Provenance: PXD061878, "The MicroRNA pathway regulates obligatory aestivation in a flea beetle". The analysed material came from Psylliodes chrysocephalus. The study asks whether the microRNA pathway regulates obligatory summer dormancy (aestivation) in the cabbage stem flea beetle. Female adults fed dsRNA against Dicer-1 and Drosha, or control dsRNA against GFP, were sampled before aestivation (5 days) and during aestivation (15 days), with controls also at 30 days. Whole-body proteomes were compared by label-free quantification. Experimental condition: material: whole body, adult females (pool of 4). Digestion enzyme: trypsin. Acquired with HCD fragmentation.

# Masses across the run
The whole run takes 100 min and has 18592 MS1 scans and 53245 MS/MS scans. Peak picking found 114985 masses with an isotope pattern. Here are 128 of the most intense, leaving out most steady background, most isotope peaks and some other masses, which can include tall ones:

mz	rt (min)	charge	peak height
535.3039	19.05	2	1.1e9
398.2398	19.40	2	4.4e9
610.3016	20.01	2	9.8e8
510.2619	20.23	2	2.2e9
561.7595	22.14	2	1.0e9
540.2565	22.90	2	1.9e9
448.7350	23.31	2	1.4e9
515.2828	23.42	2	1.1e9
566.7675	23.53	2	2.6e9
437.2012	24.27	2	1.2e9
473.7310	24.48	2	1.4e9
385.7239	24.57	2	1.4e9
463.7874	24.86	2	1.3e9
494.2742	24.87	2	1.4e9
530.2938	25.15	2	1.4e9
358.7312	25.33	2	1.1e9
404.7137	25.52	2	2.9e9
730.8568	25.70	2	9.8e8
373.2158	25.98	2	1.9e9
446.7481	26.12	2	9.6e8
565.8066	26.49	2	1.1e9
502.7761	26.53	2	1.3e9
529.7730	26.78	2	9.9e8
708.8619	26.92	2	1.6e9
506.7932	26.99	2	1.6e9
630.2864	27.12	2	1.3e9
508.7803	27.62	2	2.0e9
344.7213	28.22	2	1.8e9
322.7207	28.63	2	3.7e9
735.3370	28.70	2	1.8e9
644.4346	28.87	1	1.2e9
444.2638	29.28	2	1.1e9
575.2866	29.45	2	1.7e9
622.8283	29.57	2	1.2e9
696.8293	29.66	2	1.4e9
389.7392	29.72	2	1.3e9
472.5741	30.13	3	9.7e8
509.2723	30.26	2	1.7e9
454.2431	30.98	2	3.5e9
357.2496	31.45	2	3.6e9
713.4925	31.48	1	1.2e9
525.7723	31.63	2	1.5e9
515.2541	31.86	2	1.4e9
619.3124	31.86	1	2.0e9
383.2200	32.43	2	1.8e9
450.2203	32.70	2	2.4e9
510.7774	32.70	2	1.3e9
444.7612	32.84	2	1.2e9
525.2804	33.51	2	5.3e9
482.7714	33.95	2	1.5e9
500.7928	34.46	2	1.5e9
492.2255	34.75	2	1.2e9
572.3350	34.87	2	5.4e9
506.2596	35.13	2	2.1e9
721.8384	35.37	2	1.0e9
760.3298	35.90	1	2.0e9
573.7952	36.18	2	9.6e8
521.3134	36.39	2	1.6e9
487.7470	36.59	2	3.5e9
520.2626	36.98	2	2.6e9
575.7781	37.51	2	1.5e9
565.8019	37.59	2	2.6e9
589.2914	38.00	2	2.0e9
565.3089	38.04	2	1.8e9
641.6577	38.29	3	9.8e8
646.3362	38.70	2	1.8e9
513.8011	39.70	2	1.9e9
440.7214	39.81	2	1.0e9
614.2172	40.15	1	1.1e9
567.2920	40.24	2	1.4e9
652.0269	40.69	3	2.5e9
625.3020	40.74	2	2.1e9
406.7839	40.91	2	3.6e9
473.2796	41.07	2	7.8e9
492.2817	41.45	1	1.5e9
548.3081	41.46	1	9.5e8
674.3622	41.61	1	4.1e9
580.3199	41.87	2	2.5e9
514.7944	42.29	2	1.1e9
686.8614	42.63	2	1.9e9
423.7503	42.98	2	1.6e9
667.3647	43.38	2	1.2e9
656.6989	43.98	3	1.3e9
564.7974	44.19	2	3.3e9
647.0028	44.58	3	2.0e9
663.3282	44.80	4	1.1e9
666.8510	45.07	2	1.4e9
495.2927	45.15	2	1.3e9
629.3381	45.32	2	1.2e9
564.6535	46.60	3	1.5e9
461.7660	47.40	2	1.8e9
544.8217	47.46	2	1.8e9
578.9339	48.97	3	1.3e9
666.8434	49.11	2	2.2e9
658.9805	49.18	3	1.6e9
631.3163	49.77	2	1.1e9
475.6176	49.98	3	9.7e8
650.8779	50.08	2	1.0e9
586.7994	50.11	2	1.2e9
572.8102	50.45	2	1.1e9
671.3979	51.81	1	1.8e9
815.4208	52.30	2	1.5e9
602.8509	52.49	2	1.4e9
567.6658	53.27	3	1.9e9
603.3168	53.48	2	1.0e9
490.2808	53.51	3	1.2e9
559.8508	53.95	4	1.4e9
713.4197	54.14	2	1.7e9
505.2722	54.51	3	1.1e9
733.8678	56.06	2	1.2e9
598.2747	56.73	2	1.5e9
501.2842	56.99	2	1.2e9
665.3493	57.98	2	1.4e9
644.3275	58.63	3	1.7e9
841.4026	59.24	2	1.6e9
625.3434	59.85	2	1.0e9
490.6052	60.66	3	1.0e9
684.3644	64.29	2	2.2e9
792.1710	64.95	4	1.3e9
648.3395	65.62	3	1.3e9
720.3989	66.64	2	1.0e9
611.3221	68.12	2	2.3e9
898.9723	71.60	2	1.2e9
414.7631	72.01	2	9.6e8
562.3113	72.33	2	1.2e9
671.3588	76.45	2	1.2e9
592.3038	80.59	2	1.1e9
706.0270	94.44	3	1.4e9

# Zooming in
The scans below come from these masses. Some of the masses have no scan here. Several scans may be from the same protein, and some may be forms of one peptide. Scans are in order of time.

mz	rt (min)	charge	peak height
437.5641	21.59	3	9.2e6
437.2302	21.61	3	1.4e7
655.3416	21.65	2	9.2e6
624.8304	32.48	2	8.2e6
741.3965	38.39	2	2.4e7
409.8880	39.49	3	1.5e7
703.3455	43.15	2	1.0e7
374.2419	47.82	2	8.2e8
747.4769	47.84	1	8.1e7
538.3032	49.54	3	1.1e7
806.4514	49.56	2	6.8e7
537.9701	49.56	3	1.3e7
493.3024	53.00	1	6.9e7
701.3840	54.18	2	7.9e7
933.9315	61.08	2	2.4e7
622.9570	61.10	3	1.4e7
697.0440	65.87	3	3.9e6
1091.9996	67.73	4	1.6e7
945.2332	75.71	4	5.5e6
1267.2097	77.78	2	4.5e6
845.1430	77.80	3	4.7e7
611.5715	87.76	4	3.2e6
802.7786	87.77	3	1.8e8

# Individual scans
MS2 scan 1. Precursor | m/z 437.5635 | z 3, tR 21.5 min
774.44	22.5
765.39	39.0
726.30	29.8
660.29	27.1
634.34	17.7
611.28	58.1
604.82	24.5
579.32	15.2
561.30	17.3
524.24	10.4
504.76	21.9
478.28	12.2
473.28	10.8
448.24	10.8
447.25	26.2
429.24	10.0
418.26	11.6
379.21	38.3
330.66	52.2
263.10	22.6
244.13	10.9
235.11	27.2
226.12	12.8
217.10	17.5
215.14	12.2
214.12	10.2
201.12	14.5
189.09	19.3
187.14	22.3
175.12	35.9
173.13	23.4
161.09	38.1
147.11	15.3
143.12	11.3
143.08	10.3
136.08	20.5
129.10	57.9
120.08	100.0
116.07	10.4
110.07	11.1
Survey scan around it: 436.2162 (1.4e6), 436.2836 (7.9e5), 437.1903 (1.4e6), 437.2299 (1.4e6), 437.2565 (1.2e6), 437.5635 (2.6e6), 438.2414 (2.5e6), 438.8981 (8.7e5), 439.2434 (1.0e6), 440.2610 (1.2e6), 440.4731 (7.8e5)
Ion assignments:
y(1) +R	175.12
y(3) +GF	379.21
y(4) +V	478.28
y(5) +T	579.32
y(7) +GE	765.39
y(8)^2 +K	447.25
y(9)^2 +D	504.76
y(10)^2 +L	561.30
y(11)^2 +S	604.82
b(2) +TS	189.09
a(2)	161.09
internal SL-CO	173.13
internal SL	201.12
internal DK	244.13
imm. F	120.08
Candidates, best first:
#1 TSLDKGETVGFR picked at isotope +1 (confidence 99%)
Source protein: Trifunctional enzyme subunit alpha, mitochondrial (PSYICH_LOCUS4018, A0A9P0CMP8)

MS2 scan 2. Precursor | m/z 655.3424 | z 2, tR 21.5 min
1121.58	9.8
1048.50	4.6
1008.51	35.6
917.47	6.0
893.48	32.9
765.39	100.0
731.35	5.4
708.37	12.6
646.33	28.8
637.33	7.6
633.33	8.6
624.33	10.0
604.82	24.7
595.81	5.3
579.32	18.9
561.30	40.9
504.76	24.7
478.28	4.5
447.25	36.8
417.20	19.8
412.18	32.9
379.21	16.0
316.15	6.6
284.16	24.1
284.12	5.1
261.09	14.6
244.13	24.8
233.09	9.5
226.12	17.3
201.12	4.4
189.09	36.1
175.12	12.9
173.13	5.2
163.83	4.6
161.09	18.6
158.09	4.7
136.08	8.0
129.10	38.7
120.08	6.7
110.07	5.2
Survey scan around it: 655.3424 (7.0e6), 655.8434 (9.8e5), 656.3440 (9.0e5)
Ion assignments:
y(1) +R	175.12
y(3) +GF	379.21
y(4) +V	478.28
y(5) +T	579.32
y(6) +E	708.37
y(7) +G	765.39
y(8) +K	893.48
y(8)^2	447.25
y(9) +D	1008.51
y(9)^2	504.76
y(10)^2 +L	561.30
y(11)^2 +S	604.82
b(2) +TS	189.09
b(4) +LD	417.20
b(7) +KGE	731.35
y(1)-NH3	158.09
y(11)-H2O^2	595.81
b(3)-H2O	284.16
a(2)	161.09
p-H2O^2	646.33
internal SL-CO	173.13
internal SL	201.12
internal DK	244.13
internal SLD	316.15
imm. F	120.08
Candidates, best first:
#1 TSLDKGETVGFR (confidence 99%)
Source protein: Trifunctional enzyme subunit alpha, mitochondrial (PSYICH_LOCUS4018, A0A9P0CMP8)

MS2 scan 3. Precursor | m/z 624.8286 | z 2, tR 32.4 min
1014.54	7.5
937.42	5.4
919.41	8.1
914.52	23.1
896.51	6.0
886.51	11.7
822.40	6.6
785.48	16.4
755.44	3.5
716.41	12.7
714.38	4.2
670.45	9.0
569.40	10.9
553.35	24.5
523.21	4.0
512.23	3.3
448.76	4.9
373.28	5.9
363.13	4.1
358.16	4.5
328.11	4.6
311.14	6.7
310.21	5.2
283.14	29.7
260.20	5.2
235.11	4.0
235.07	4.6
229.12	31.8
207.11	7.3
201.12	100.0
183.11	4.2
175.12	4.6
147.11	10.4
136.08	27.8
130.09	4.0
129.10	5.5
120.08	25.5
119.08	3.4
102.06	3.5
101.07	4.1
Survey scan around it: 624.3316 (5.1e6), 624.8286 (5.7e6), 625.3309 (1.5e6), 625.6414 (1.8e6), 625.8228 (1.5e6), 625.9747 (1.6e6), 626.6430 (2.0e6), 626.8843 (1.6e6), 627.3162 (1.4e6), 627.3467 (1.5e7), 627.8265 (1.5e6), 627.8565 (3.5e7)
Ion assignments:
y(1) +R	175.12
y(5)	553.35
y(6) +Y	716.41
y(8) +GL	886.51
b(2) +M[Oxidation]S	235.07
b(3) +Q	363.13
imm. Q	101.07
imm. Y	136.08
Candidates, best first:
#1 M[Oxidation]SQGLYPAPLR (confidence 90%)
Source protein: Trifunctional enzyme subunit alpha, mitochondrial (PSYICH_LOCUS4018, A0A9P0CMP8)

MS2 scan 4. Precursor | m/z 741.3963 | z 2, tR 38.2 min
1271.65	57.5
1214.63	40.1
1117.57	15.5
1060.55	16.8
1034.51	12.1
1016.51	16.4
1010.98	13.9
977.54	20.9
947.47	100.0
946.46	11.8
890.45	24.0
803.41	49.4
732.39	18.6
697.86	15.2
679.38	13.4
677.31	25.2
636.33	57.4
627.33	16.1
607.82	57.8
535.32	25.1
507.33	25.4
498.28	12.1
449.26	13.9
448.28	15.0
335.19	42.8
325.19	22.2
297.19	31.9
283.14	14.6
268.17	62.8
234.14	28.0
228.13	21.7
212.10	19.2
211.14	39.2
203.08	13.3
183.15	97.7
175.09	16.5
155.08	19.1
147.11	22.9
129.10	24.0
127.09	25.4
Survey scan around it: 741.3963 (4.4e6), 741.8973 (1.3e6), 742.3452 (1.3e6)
Ion assignments:
y(1) +K	147.11
y(2) +S	234.14
y(3) +T	335.19
y(4) +I	448.28
y(7) +PEE	803.41
y(8) +S	890.45
y(9) +G	947.47
y(10) +L	1060.55
y(11) +G	1117.57
y(12) +P	1214.63
y(12)^2	607.82
y(13) +G	1271.65
y(13)^2	636.33
b(2) +PL	211.14
b(3) +G	268.17
b(6) +PGL	535.32
b(8) +GS	679.38
b(11) +PEE	1034.51
y(1)-H2O	129.10
y(13)-H2O^2	627.33
b(11)-H2O	1016.51
a(2)	183.15
a(6)	507.33
p-H2O^2	732.39
internal GP-CO	127.09
internal GP	155.08
internal GPG	212.10
internal GLG	228.13
internal LGPG	325.19
Candidates, best first:
#1 PLGPGLGSPEEITSK (confidence 99%)
Source protein: Trifunctional enzyme subunit alpha, mitochondrial (PSYICH_LOCUS4018, A0A9P0CMP8)

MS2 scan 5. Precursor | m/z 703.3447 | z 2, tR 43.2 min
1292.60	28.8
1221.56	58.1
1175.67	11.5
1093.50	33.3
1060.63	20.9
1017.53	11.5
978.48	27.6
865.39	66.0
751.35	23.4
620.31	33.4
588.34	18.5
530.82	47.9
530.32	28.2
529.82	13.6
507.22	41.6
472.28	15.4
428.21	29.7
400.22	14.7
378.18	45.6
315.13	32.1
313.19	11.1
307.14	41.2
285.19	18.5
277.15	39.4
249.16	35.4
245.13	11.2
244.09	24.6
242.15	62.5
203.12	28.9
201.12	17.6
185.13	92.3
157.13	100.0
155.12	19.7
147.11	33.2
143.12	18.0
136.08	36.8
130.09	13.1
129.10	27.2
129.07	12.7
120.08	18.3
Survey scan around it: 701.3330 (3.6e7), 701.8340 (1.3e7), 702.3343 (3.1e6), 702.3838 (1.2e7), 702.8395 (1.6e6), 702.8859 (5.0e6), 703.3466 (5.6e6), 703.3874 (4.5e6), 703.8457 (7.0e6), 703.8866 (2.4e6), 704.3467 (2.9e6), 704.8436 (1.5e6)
Ion assignments:
y(1) +K	147.11
y(2) +C[Carbamidomethyl]	307.14
y(3) +A	378.18
y(4) +E	507.22
y(5) +L	620.31
y(6) +M	751.35
y(7) +N	865.39
y(8) +I	978.48
y(9) +D	1093.50
y(11) +GA	1221.56
y(12) +A	1292.60
b(2) +IA	185.13
b(3) +G	242.15
b(4) +A	313.19
b(5) +D	428.21
y(1)-H2O	129.10
y(1)-NH3	130.09
a(2)	157.13
a(4)	285.19
a(5)	400.22
internal AG	129.07
internal GAD	244.09
internal AGAD	315.13
Candidates, best first:
#1 IAGADINMLEAC[Carbamidomethyl]K (confidence 99%)
Source protein: Trifunctional enzyme subunit alpha, mitochondrial (PSYICH_LOCUS4018, A0A9P0CMP8)

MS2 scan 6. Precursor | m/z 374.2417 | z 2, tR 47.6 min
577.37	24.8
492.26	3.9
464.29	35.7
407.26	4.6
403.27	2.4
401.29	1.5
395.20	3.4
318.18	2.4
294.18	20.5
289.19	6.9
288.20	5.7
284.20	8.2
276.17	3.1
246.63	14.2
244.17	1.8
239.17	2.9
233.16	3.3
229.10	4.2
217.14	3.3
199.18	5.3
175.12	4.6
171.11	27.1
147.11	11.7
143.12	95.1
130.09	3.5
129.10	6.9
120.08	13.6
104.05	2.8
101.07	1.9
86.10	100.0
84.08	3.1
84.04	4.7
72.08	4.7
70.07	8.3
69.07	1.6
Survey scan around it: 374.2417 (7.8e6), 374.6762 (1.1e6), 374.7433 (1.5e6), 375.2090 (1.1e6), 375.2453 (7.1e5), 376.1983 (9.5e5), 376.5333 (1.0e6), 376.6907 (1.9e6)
Ion assignments:
y(1) +K	147.11
y(2) +F	294.18
y(3) +L	407.26
y(4) +G	464.29
y(5) +I	577.37
y(5)^2	289.19
b(2) +GL	171.11
b(3) +I	284.20
y(1)-H2O	129.10
y(1)-NH3	130.09
y(2)-H2O	276.17
a(2)	143.12
internal GLF	318.18
imm. K-NH3	84.08
imm. L/I	86.10
imm. F	120.08
Candidates, best first:
#1 GLIGLFK (confidence 98%)
Source protein: Trifunctional enzyme subunit alpha, mitochondrial (PSYICH_LOCUS4018, A0A9P0CMP8)

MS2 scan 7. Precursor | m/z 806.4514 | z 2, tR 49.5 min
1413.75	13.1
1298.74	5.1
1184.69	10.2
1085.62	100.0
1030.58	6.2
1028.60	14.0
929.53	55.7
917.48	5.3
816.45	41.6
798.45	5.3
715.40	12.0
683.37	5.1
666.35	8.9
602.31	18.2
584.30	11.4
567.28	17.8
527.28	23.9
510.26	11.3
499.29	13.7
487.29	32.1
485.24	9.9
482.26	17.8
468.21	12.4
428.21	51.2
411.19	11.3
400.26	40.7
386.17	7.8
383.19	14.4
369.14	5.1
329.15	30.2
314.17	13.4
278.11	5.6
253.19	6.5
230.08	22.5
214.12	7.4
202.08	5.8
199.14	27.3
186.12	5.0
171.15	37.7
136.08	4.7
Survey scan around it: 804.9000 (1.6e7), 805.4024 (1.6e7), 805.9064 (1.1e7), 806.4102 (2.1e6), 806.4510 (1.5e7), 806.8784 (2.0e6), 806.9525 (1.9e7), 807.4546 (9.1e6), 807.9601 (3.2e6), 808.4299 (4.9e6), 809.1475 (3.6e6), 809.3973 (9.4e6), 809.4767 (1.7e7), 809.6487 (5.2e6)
Ion assignments:
y(5)	487.29
y(6) +D	602.31
y(7) +I	715.40
y(8) +T	816.45
y(9) +I	929.53
y(10) +V	1028.60
y(11) +G	1085.62
y(12) +V	1184.69
y(13) +N	1298.74
y(14) +D	1413.75
b(2) +VV	199.14
b(3) +D	314.17
b(4) +N	428.21
b(5) +V	527.28
b(6) +G	584.30
b(7) +V	683.37
b(4)-NH3	411.19
b(5)-NH3	510.26
b(6)-NH3	567.28
b(7)-NH3	666.35
a(2)	171.15
a(5)	499.29
internal NV-CO	186.12
internal DN-CO	202.08
internal NV	214.12
internal DN	230.08
internal VDN	329.15
internal DNVG	386.17
Candidates, best first:
#1 VVDNVGVITIDSPGVK (confidence 99%)
Source protein: Trifunctional enzyme subunit alpha, mitochondrial (PSYICH_LOCUS4018, A0A9P0CMP8)

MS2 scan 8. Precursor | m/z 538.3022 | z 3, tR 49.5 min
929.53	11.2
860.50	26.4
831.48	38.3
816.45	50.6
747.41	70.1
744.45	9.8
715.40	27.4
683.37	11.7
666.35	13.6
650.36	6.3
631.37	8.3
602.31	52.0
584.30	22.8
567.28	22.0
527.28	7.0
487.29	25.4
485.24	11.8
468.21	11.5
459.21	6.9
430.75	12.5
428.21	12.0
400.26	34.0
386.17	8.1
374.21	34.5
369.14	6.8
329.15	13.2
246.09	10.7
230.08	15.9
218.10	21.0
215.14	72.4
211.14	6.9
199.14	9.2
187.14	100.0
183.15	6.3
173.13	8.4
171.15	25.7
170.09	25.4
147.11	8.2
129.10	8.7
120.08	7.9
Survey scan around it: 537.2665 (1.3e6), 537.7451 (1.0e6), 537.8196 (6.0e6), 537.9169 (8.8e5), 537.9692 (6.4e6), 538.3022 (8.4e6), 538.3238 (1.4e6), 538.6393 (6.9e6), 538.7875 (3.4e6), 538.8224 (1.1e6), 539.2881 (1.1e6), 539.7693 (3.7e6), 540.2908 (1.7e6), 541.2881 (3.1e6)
Ion assignments:
y(1) +K	147.11
y(4) +PGV	400.26
y(5) +S	487.29
y(6) +D	602.31
y(7) +I	715.40
y(8) +T	816.45
y(9) +I	929.53
b(2) +VV	199.14
b(4) +DN	428.21
b(5) +V	527.28
b(6) +G	584.30
b(7) +V	683.37
y(1)-H2O	129.10
b(6)-NH3	567.28
b(7)-NH3	666.35
a(2)	171.15
internal VDN	329.15
internal DNVG	386.17
Candidates, best first:
#1 VVDNVGVITIDSPGVK picked at isotope +1 (confidence 99%)
Source protein: Trifunctional enzyme subunit alpha, mitochondrial (PSYICH_LOCUS4018, A0A9P0CMP8)

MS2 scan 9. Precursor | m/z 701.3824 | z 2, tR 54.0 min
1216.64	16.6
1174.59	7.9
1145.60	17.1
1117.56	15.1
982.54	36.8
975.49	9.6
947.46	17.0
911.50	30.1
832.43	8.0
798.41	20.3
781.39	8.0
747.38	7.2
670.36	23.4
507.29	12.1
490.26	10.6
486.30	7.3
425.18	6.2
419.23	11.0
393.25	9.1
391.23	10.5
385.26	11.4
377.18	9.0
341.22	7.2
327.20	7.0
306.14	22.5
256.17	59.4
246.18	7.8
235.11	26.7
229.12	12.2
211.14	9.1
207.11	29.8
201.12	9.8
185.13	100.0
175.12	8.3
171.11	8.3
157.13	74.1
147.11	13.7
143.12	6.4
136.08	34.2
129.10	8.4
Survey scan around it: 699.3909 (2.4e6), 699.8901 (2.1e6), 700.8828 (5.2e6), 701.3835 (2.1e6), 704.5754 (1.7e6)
Ion assignments:
y(1) +K	147.11
y(2) +V	246.18
y(3) +F	393.25
y(4) +N	507.29
y(5) +Y	670.36
y(6) +Q	798.41
y(7) +L	911.50
y(8) +A	982.54
y(9) +Y	1145.60
y(10) +A	1216.64
b(2) +AL	185.13
b(3) +A	256.17
b(4) +Y	419.23
b(5) +A	490.26
y(1)-H2O	129.10
y(6)-NH3	781.39
a(2)	157.13
a(4)	391.23
internal AY-CO	207.11
internal AY	235.11
internal AYA	306.14
internal YNF	425.18
imm. Y	136.08
Candidates, best first:
#1 ALAYALQYNFVK picked at isotope +1 (confidence 99%)
Source protein: Trifunctional enzyme subunit alpha, mitochondrial (PSYICH_LOCUS4018, A0A9P0CMP8)

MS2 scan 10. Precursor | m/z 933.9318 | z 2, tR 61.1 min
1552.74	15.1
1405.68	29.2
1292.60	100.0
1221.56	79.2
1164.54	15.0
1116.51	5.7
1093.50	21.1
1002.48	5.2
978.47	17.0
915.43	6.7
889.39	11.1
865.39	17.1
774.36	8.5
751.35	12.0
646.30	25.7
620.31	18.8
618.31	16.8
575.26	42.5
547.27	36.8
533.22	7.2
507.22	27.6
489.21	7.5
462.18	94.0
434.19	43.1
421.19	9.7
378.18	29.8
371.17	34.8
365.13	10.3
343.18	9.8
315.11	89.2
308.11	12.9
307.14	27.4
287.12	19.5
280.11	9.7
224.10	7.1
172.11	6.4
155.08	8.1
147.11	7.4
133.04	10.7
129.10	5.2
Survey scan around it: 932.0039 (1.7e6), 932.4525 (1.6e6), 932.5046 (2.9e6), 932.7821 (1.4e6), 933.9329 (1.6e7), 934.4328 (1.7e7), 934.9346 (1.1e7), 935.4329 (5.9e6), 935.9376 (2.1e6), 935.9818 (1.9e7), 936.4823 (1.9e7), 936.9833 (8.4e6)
Against scan 5, the neutral mass is about 461.17 Da heavier. The peaks in common include scan 5's y(4), y(5), y(6), y(7), y(8), y(9), y(11) and y(12). Moved by the same mass: scan 5's b(2) to 646.30 (b(6) here), b(4) to 774.36 (b(8) here), b(5) to 889.39 (b(9) here).
Ion assignments:
y(1) +K	147.11
y(2) +C[Carbamidomethyl]	307.14
y(3) +A	378.18
y(4) +E	507.22
y(5) +L	620.31
y(6) +M	751.35
y(7) +N	865.39
y(8) +I	978.47
y(9) +D	1093.50
y(10) +A	1164.54
y(11) +G	1221.56
y(12) +A	1292.60
y(13) +I	1405.68
y(14) +F	1552.74
b(2) +PG	155.08
b(3) +C[Carbamidomethyl]	315.11
b(4) +F	462.18
b(5) +I	575.26
b(6) +A	646.30
b(8) +GA	774.36
b(9) +D	889.39
b(11) +IN	1116.51
y(1)-H2O	129.10
y(4)-H2O	489.21
a(3)	287.12
a(4)	434.19
a(5)	547.27
a(6)	618.31
internal C[Carbamidomethyl]F-CO	280.11
internal C[Carbamidomethyl]F	308.11
internal GC[Carbamidomethyl]F	365.13
internal C[Carbamidomethyl]FI	421.19
imm. C(cam)	133.04
Candidates, best first:
#1 PGC[Carbamidomethyl]FIAGADINMLEAC[Carbamidomethyl]K (confidence 99%)
Source protein: Trifunctional enzyme subunit alpha, mitochondrial (PSYICH_LOCUS4018, A0A9P0CMP8)

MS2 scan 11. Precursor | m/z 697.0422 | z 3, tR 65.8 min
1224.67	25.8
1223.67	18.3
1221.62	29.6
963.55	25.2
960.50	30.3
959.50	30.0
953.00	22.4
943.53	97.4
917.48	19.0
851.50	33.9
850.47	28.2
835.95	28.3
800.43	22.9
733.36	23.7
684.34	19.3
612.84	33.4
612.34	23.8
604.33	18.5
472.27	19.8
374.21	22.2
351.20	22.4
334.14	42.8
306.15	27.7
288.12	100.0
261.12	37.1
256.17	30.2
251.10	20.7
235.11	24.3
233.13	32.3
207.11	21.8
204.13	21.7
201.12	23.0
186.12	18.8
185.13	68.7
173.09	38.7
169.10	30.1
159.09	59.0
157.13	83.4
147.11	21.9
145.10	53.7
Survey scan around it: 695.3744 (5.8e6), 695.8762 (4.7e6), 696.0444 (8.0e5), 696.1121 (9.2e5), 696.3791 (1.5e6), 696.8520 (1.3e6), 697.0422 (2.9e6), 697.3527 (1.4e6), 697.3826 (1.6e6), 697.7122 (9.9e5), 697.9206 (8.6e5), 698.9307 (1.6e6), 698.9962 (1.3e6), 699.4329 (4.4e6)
Ion assignments:
y(1) +K	147.11
y(2) +G	204.13
y(3) +F	351.20
y(13)^2	800.43
y(14)^2 +A	835.95
y(15)^2 +Y	917.48
y(16)^2 +A	953.00
b(2) +AL	185.13
b(3) +A	256.17
y(2)-H2O	186.12
a(2)	157.13
internal AYA	306.15
Candidates, best first:
#1 ALAYALQYNFVKDQIFGK (confidence 90%)
Source protein: Trifunctional enzyme subunit alpha, mitochondrial (PSYICH_LOCUS4018, A0A9P0CMP8)

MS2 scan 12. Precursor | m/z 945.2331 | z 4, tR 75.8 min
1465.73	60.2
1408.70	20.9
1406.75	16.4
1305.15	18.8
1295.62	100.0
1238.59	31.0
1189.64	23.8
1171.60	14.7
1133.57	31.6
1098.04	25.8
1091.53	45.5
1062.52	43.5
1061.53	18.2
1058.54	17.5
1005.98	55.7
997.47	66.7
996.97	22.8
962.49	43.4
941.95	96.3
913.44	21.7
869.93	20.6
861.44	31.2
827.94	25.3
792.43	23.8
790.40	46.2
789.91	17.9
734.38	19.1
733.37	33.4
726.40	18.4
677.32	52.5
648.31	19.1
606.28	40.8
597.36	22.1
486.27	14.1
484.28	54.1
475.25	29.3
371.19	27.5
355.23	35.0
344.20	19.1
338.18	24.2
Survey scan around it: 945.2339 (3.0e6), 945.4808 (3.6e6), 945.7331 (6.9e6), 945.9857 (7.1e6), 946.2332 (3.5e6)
Ion assignments:
y(2) +YR	338.18
y(3) +H	475.25
y(4) +M	606.28
y(5) +A	677.32
y(6) +L	790.40
y(7) +A	861.44
y(8) +T	962.49
y(9) +E	1091.53
y(10) +F	1238.59
y(11) +G	1295.62
y(11)^2	648.31
y(12) +L	1408.70
y(13) +G	1465.73
y(13)^2	733.37
y(14)^2 +L	789.91
y(15)^2 +C[Carbamidomethyl]	869.93
y(16)^2 +S	913.44
y(17)^2 +G	941.95
y(18)^2 +Q	1005.98
y(19)^2 +I	1062.52
y(20)^2 +A	1098.04
y(21)^2 +A	1133.57
y(24)^2 +PFV	1305.15
b(3) +ILQ	355.23
b(4) +E	484.28
b(5) +I	597.36
b(6) +E	726.40
b(14)^2	792.43
b(15)^2 +A	827.94
y(18)-H2O^2	996.97
y(18)-NH3^2	997.47
internal PFV	344.20
internal LQE	371.19
internal PFVAA	486.27
Candidates, best first:
#1 ILQEIENSNKPFVAAIQGSC[Carbamidomethyl]LGLGFETALAMHYR (confidence 99%)
Source protein: Trifunctional enzyme subunit alpha, mitochondrial (PSYICH_LOCUS4018, A0A9P0CMP8)

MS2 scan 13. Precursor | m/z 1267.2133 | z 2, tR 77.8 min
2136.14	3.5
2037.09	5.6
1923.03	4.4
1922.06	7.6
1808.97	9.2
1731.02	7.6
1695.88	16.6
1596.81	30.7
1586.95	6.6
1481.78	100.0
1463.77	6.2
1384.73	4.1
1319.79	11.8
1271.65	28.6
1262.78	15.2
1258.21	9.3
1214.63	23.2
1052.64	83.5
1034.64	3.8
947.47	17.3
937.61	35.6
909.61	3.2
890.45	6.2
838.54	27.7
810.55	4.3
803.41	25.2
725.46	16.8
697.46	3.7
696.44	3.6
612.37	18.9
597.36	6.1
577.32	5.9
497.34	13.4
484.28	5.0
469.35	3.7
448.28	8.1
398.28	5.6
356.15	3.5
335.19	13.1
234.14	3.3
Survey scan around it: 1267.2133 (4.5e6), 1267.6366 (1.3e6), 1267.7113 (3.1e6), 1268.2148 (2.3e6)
Relative to scan 4, this peptide measures about 1051.63 Da heavier. The peaks in common include scan 4's y(2), y(3), y(4), y(7), y(8), y(9), y(12) and y(13). Moved by the same mass: scan 4's b(2) to 1262.78 (b(12) here), b(3) to 1319.79 (b(13) here), b(6) to 1586.95 (b(16) here), b(8) to 1731.02 (b(18) here).
Ion assignments:
y(2) +SK	234.14
y(3) +T	335.19
y(4) +I	448.28
y(5) +E	577.32
y(7) +PE	803.41
y(8) +S	890.45
y(9) +G	947.47
y(12) +PGL	1214.63
y(13) +G	1271.65
y(14) +L	1384.73
y(15) +P	1481.78
y(16) +D	1596.81
y(17) +V	1695.88
y(18) +L	1808.97
y(19) +L	1922.06
y(20) +D	2037.09
y(21) +V	2136.14
b(4)	398.28
b(5) +V	497.34
b(6) +D	612.37
b(7) +L	725.46
b(8) +L	838.54
b(9) +V	937.61
b(10) +D	1052.64
b(12) +PL	1262.78
b(13) +G	1319.79
b(16) +PGL	1586.95
b(18) +GS	1731.02
y(15)-H2O	1463.77
a(5)	469.35
a(7)	697.46
a(8)	810.55
a(9)	909.61
p-H2O^2	1258.21
internal PEE	356.15
Candidates, best first:
#1 KLGVVDLLVDPLGPGLGSPEEITSK (confidence 99%)
Source protein: Trifunctional enzyme subunit alpha, mitochondrial (PSYICH_LOCUS4018, A0A9P0CMP8)

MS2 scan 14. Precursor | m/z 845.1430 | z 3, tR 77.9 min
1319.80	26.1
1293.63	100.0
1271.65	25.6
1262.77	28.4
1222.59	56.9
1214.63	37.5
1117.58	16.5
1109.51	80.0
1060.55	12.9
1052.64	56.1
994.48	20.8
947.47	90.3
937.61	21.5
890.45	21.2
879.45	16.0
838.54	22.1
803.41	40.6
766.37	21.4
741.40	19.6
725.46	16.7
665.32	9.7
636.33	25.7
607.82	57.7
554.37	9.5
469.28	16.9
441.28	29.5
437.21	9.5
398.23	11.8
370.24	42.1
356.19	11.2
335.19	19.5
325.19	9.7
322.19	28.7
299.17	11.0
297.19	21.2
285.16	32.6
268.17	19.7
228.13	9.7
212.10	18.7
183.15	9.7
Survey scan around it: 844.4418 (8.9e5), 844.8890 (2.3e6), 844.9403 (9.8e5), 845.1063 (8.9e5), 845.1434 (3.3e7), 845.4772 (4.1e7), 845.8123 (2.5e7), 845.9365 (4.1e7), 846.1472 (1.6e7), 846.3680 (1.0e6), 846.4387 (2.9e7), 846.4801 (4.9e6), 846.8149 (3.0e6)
Same neutral mass as scan 13, at another charge and at about the same time. The peaks in common include scan 13's b(12), b(13), y(3), y(7), y(8), y(9), y(12) and y(13).
Ion assignments:
y(3) +TSK	335.19
y(7)	803.41
y(8) +S	890.45
y(9) +G	947.47
y(10) +L	1060.55
y(11) +G	1117.58
y(12) +P	1214.63
y(12)^2	607.82
y(13) +G	1271.65
y(13)^2	636.33
y(15)^2 +PL	741.40
b(7)	725.46
b(8) +L	838.54
b(9) +V	937.61
b(10) +D	1052.64
b(12) +PL	1262.77
b(13) +G	1319.80
y(8)-NH3^2	437.21
internal GPG	212.10
internal GLG	228.13
internal PLG	268.17
internal LGPG	325.19
Candidates, best first:
#1 KLGVVDLLVDPLGPGLGSPEEITSK (confidence 99%)
Source protein: Trifunctional enzyme subunit alpha, mitochondrial (PSYICH_LOCUS4018, A0A9P0CMP8)

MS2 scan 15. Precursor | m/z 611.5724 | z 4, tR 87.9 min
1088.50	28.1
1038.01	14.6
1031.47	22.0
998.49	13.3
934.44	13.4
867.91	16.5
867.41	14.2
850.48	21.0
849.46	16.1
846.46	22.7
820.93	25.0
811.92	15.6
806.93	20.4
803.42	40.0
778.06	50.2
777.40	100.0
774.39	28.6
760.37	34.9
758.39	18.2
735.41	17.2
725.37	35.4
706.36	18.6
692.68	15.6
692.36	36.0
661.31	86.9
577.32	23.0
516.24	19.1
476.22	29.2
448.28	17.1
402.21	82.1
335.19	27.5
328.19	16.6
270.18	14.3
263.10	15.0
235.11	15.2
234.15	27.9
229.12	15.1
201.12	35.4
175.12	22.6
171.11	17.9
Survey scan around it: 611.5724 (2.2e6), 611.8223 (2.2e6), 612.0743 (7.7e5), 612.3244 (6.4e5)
Ion assignments:
y(2) +SK	234.15
y(3) +T	335.19
y(4) +I	448.28
y(5) +E	577.32
y(6) +E	706.36
y(7) +P	803.42
y(7)^2	402.21
y(17)^2	867.41
y(20)^2 +DLL	1038.01
b(2) +LG	171.11
b(3) +V	270.18
internal VDL	328.19
y(17)^2 iso1	867.91
Candidates, best first:
#1 LGVVDLLVDPLGPGLGSPEEITSK with a calcium ion in place of two protons (+37.947 Da); the site is not settled (confidence 40%)
Source protein: Trifunctional enzyme subunit alpha, mitochondrial (PSYICH_LOCUS4018, A0A9P0CMP8), if the peptide is right

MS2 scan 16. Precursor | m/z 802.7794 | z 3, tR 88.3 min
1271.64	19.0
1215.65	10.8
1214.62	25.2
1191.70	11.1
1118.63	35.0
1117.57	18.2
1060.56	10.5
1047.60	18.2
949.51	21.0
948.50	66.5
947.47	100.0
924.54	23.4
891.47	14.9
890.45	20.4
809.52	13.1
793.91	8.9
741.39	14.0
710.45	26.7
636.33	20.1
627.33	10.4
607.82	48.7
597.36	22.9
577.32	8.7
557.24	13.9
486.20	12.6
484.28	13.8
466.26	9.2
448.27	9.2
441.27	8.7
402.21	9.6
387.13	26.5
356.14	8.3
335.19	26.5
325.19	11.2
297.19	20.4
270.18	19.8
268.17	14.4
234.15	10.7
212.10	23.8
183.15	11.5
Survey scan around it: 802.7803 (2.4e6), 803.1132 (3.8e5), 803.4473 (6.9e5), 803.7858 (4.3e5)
Ion assignments:
y(2) +SK	234.15
y(3) +T	335.19
y(4) +I	448.27
y(5) +E	577.32
y(7)^2 +PE	402.21
y(8) +S	890.45
y(9) +G	947.47
y(10) +L	1060.56
y(11) +G	1117.57
y(12) +P	1214.62
y(12)^2	607.82
y(13) +G	1271.64
y(13)^2	636.33
y(15)^2 +PL	741.39
b(3) +LGV	270.18
b(5) +VD	484.28
b(6) +L	597.36
b(7) +L	710.45
b(8) +V	809.52
b(9) +D	924.54
b(12) +PLG	1191.70
y(13)-H2O^2	627.33
b(5)-H2O	466.26
internal GPG	212.10
internal PLG	268.17
internal LGPG	325.19
internal PEE	356.14
Candidates, best first:
#1 LGVVDLLVDPLGPGLGSPEEITSK picked at isotope +1 (confidence 99%)
Source protein: Trifunctional enzyme subunit alpha, mitochondrial (PSYICH_LOCUS4018, A0A9P0CMP8)

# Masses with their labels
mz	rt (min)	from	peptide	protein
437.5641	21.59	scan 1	TSLDKGETVGFR picked at isotope +1	Trifunctional enzyme subunit alpha, mitochondrial (A0A9P0CMP8)
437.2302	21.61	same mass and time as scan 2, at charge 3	TSLDKGETVGFR	Trifunctional enzyme subunit alpha, mitochondrial (A0A9P0CMP8)
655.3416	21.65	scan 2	TSLDKGETVGFR	Trifunctional enzyme subunit alpha, mitochondrial (A0A9P0CMP8)
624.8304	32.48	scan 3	M[Oxidation]SQGLYPAPLR	Trifunctional enzyme subunit alpha, mitochondrial (A0A9P0CMP8)
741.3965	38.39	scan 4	PLGPGLGSPEEITSK	Trifunctional enzyme subunit alpha, mitochondrial (A0A9P0CMP8)
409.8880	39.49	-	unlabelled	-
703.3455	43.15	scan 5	IAGADINMLEAC[Carbamidomethyl]K	Trifunctional enzyme subunit alpha, mitochondrial (A0A9P0CMP8)
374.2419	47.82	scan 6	GLIGLFK	Trifunctional enzyme subunit alpha, mitochondrial (A0A9P0CMP8)
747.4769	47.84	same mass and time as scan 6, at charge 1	GLIGLFK	Trifunctional enzyme subunit alpha, mitochondrial (A0A9P0CMP8)
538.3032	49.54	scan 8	VVDNVGVITIDSPGVK picked at isotope +1	Trifunctional enzyme subunit alpha, mitochondrial (A0A9P0CMP8)
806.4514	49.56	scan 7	VVDNVGVITIDSPGVK	Trifunctional enzyme subunit alpha, mitochondrial (A0A9P0CMP8)
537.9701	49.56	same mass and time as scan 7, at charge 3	VVDNVGVITIDSPGVK	Trifunctional enzyme subunit alpha, mitochondrial (A0A9P0CMP8)
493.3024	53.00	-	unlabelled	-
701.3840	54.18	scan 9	ALAYALQYNFVK picked at isotope +1	Trifunctional enzyme subunit alpha, mitochondrial (A0A9P0CMP8)
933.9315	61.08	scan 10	PGC[Carbamidomethyl]FIAGADINMLEAC[Carbamidomethyl]K	Trifunctional enzyme subunit alpha, mitochondrial (A0A9P0CMP8)
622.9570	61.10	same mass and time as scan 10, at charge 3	PGC[Carbamidomethyl]FIAGADINMLEAC[Carbamidomethyl]K	Trifunctional enzyme subunit alpha, mitochondrial (A0A9P0CMP8)
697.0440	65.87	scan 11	ALAYALQYNFVKDQIFGK	Trifunctional enzyme subunit alpha, mitochondrial (A0A9P0CMP8)
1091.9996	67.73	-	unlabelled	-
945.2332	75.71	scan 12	ILQEIENSNKPFVAAIQGSC[Carbamidomethyl]LGLGFETALAMHYR	Trifunctional enzyme subunit alpha, mitochondrial (A0A9P0CMP8)
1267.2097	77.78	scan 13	KLGVVDLLVDPLGPGLGSPEEITSK	Trifunctional enzyme subunit alpha, mitochondrial (A0A9P0CMP8)
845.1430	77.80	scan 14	KLGVVDLLVDPLGPGLGSPEEITSK	Trifunctional enzyme subunit alpha, mitochondrial (A0A9P0CMP8)
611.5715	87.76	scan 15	LGVVDLLVDPLGPGLGSPEEITSK with a calcium ion in place of two protons (+37.947 Da); the site is not settled (only a guess)	Trifunctional enzyme subunit alpha, mitochondrial (A0A9P0CMP8), if the peptide is right
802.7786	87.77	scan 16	LGVVDLLVDPLGPGLGSPEEITSK picked at isotope +1	Trifunctional enzyme subunit alpha, mitochondrial (A0A9P0CMP8)

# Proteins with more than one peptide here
- Scans 1, 2, 3, 4, 5, 6, 7, 8, 9, 10, 11, 12, 13, 14 and 16: 12 peptides of Trifunctional enzyme subunit alpha, mitochondrial (PSYICH_LOCUS4018, A0A9P0CMP8). These scans cover residues 40-55, 90-106, 121-154, 209-233, 263-280, 288-298, 305-316 and 333-339 of its 758 residues. Scan 15 may belong here too.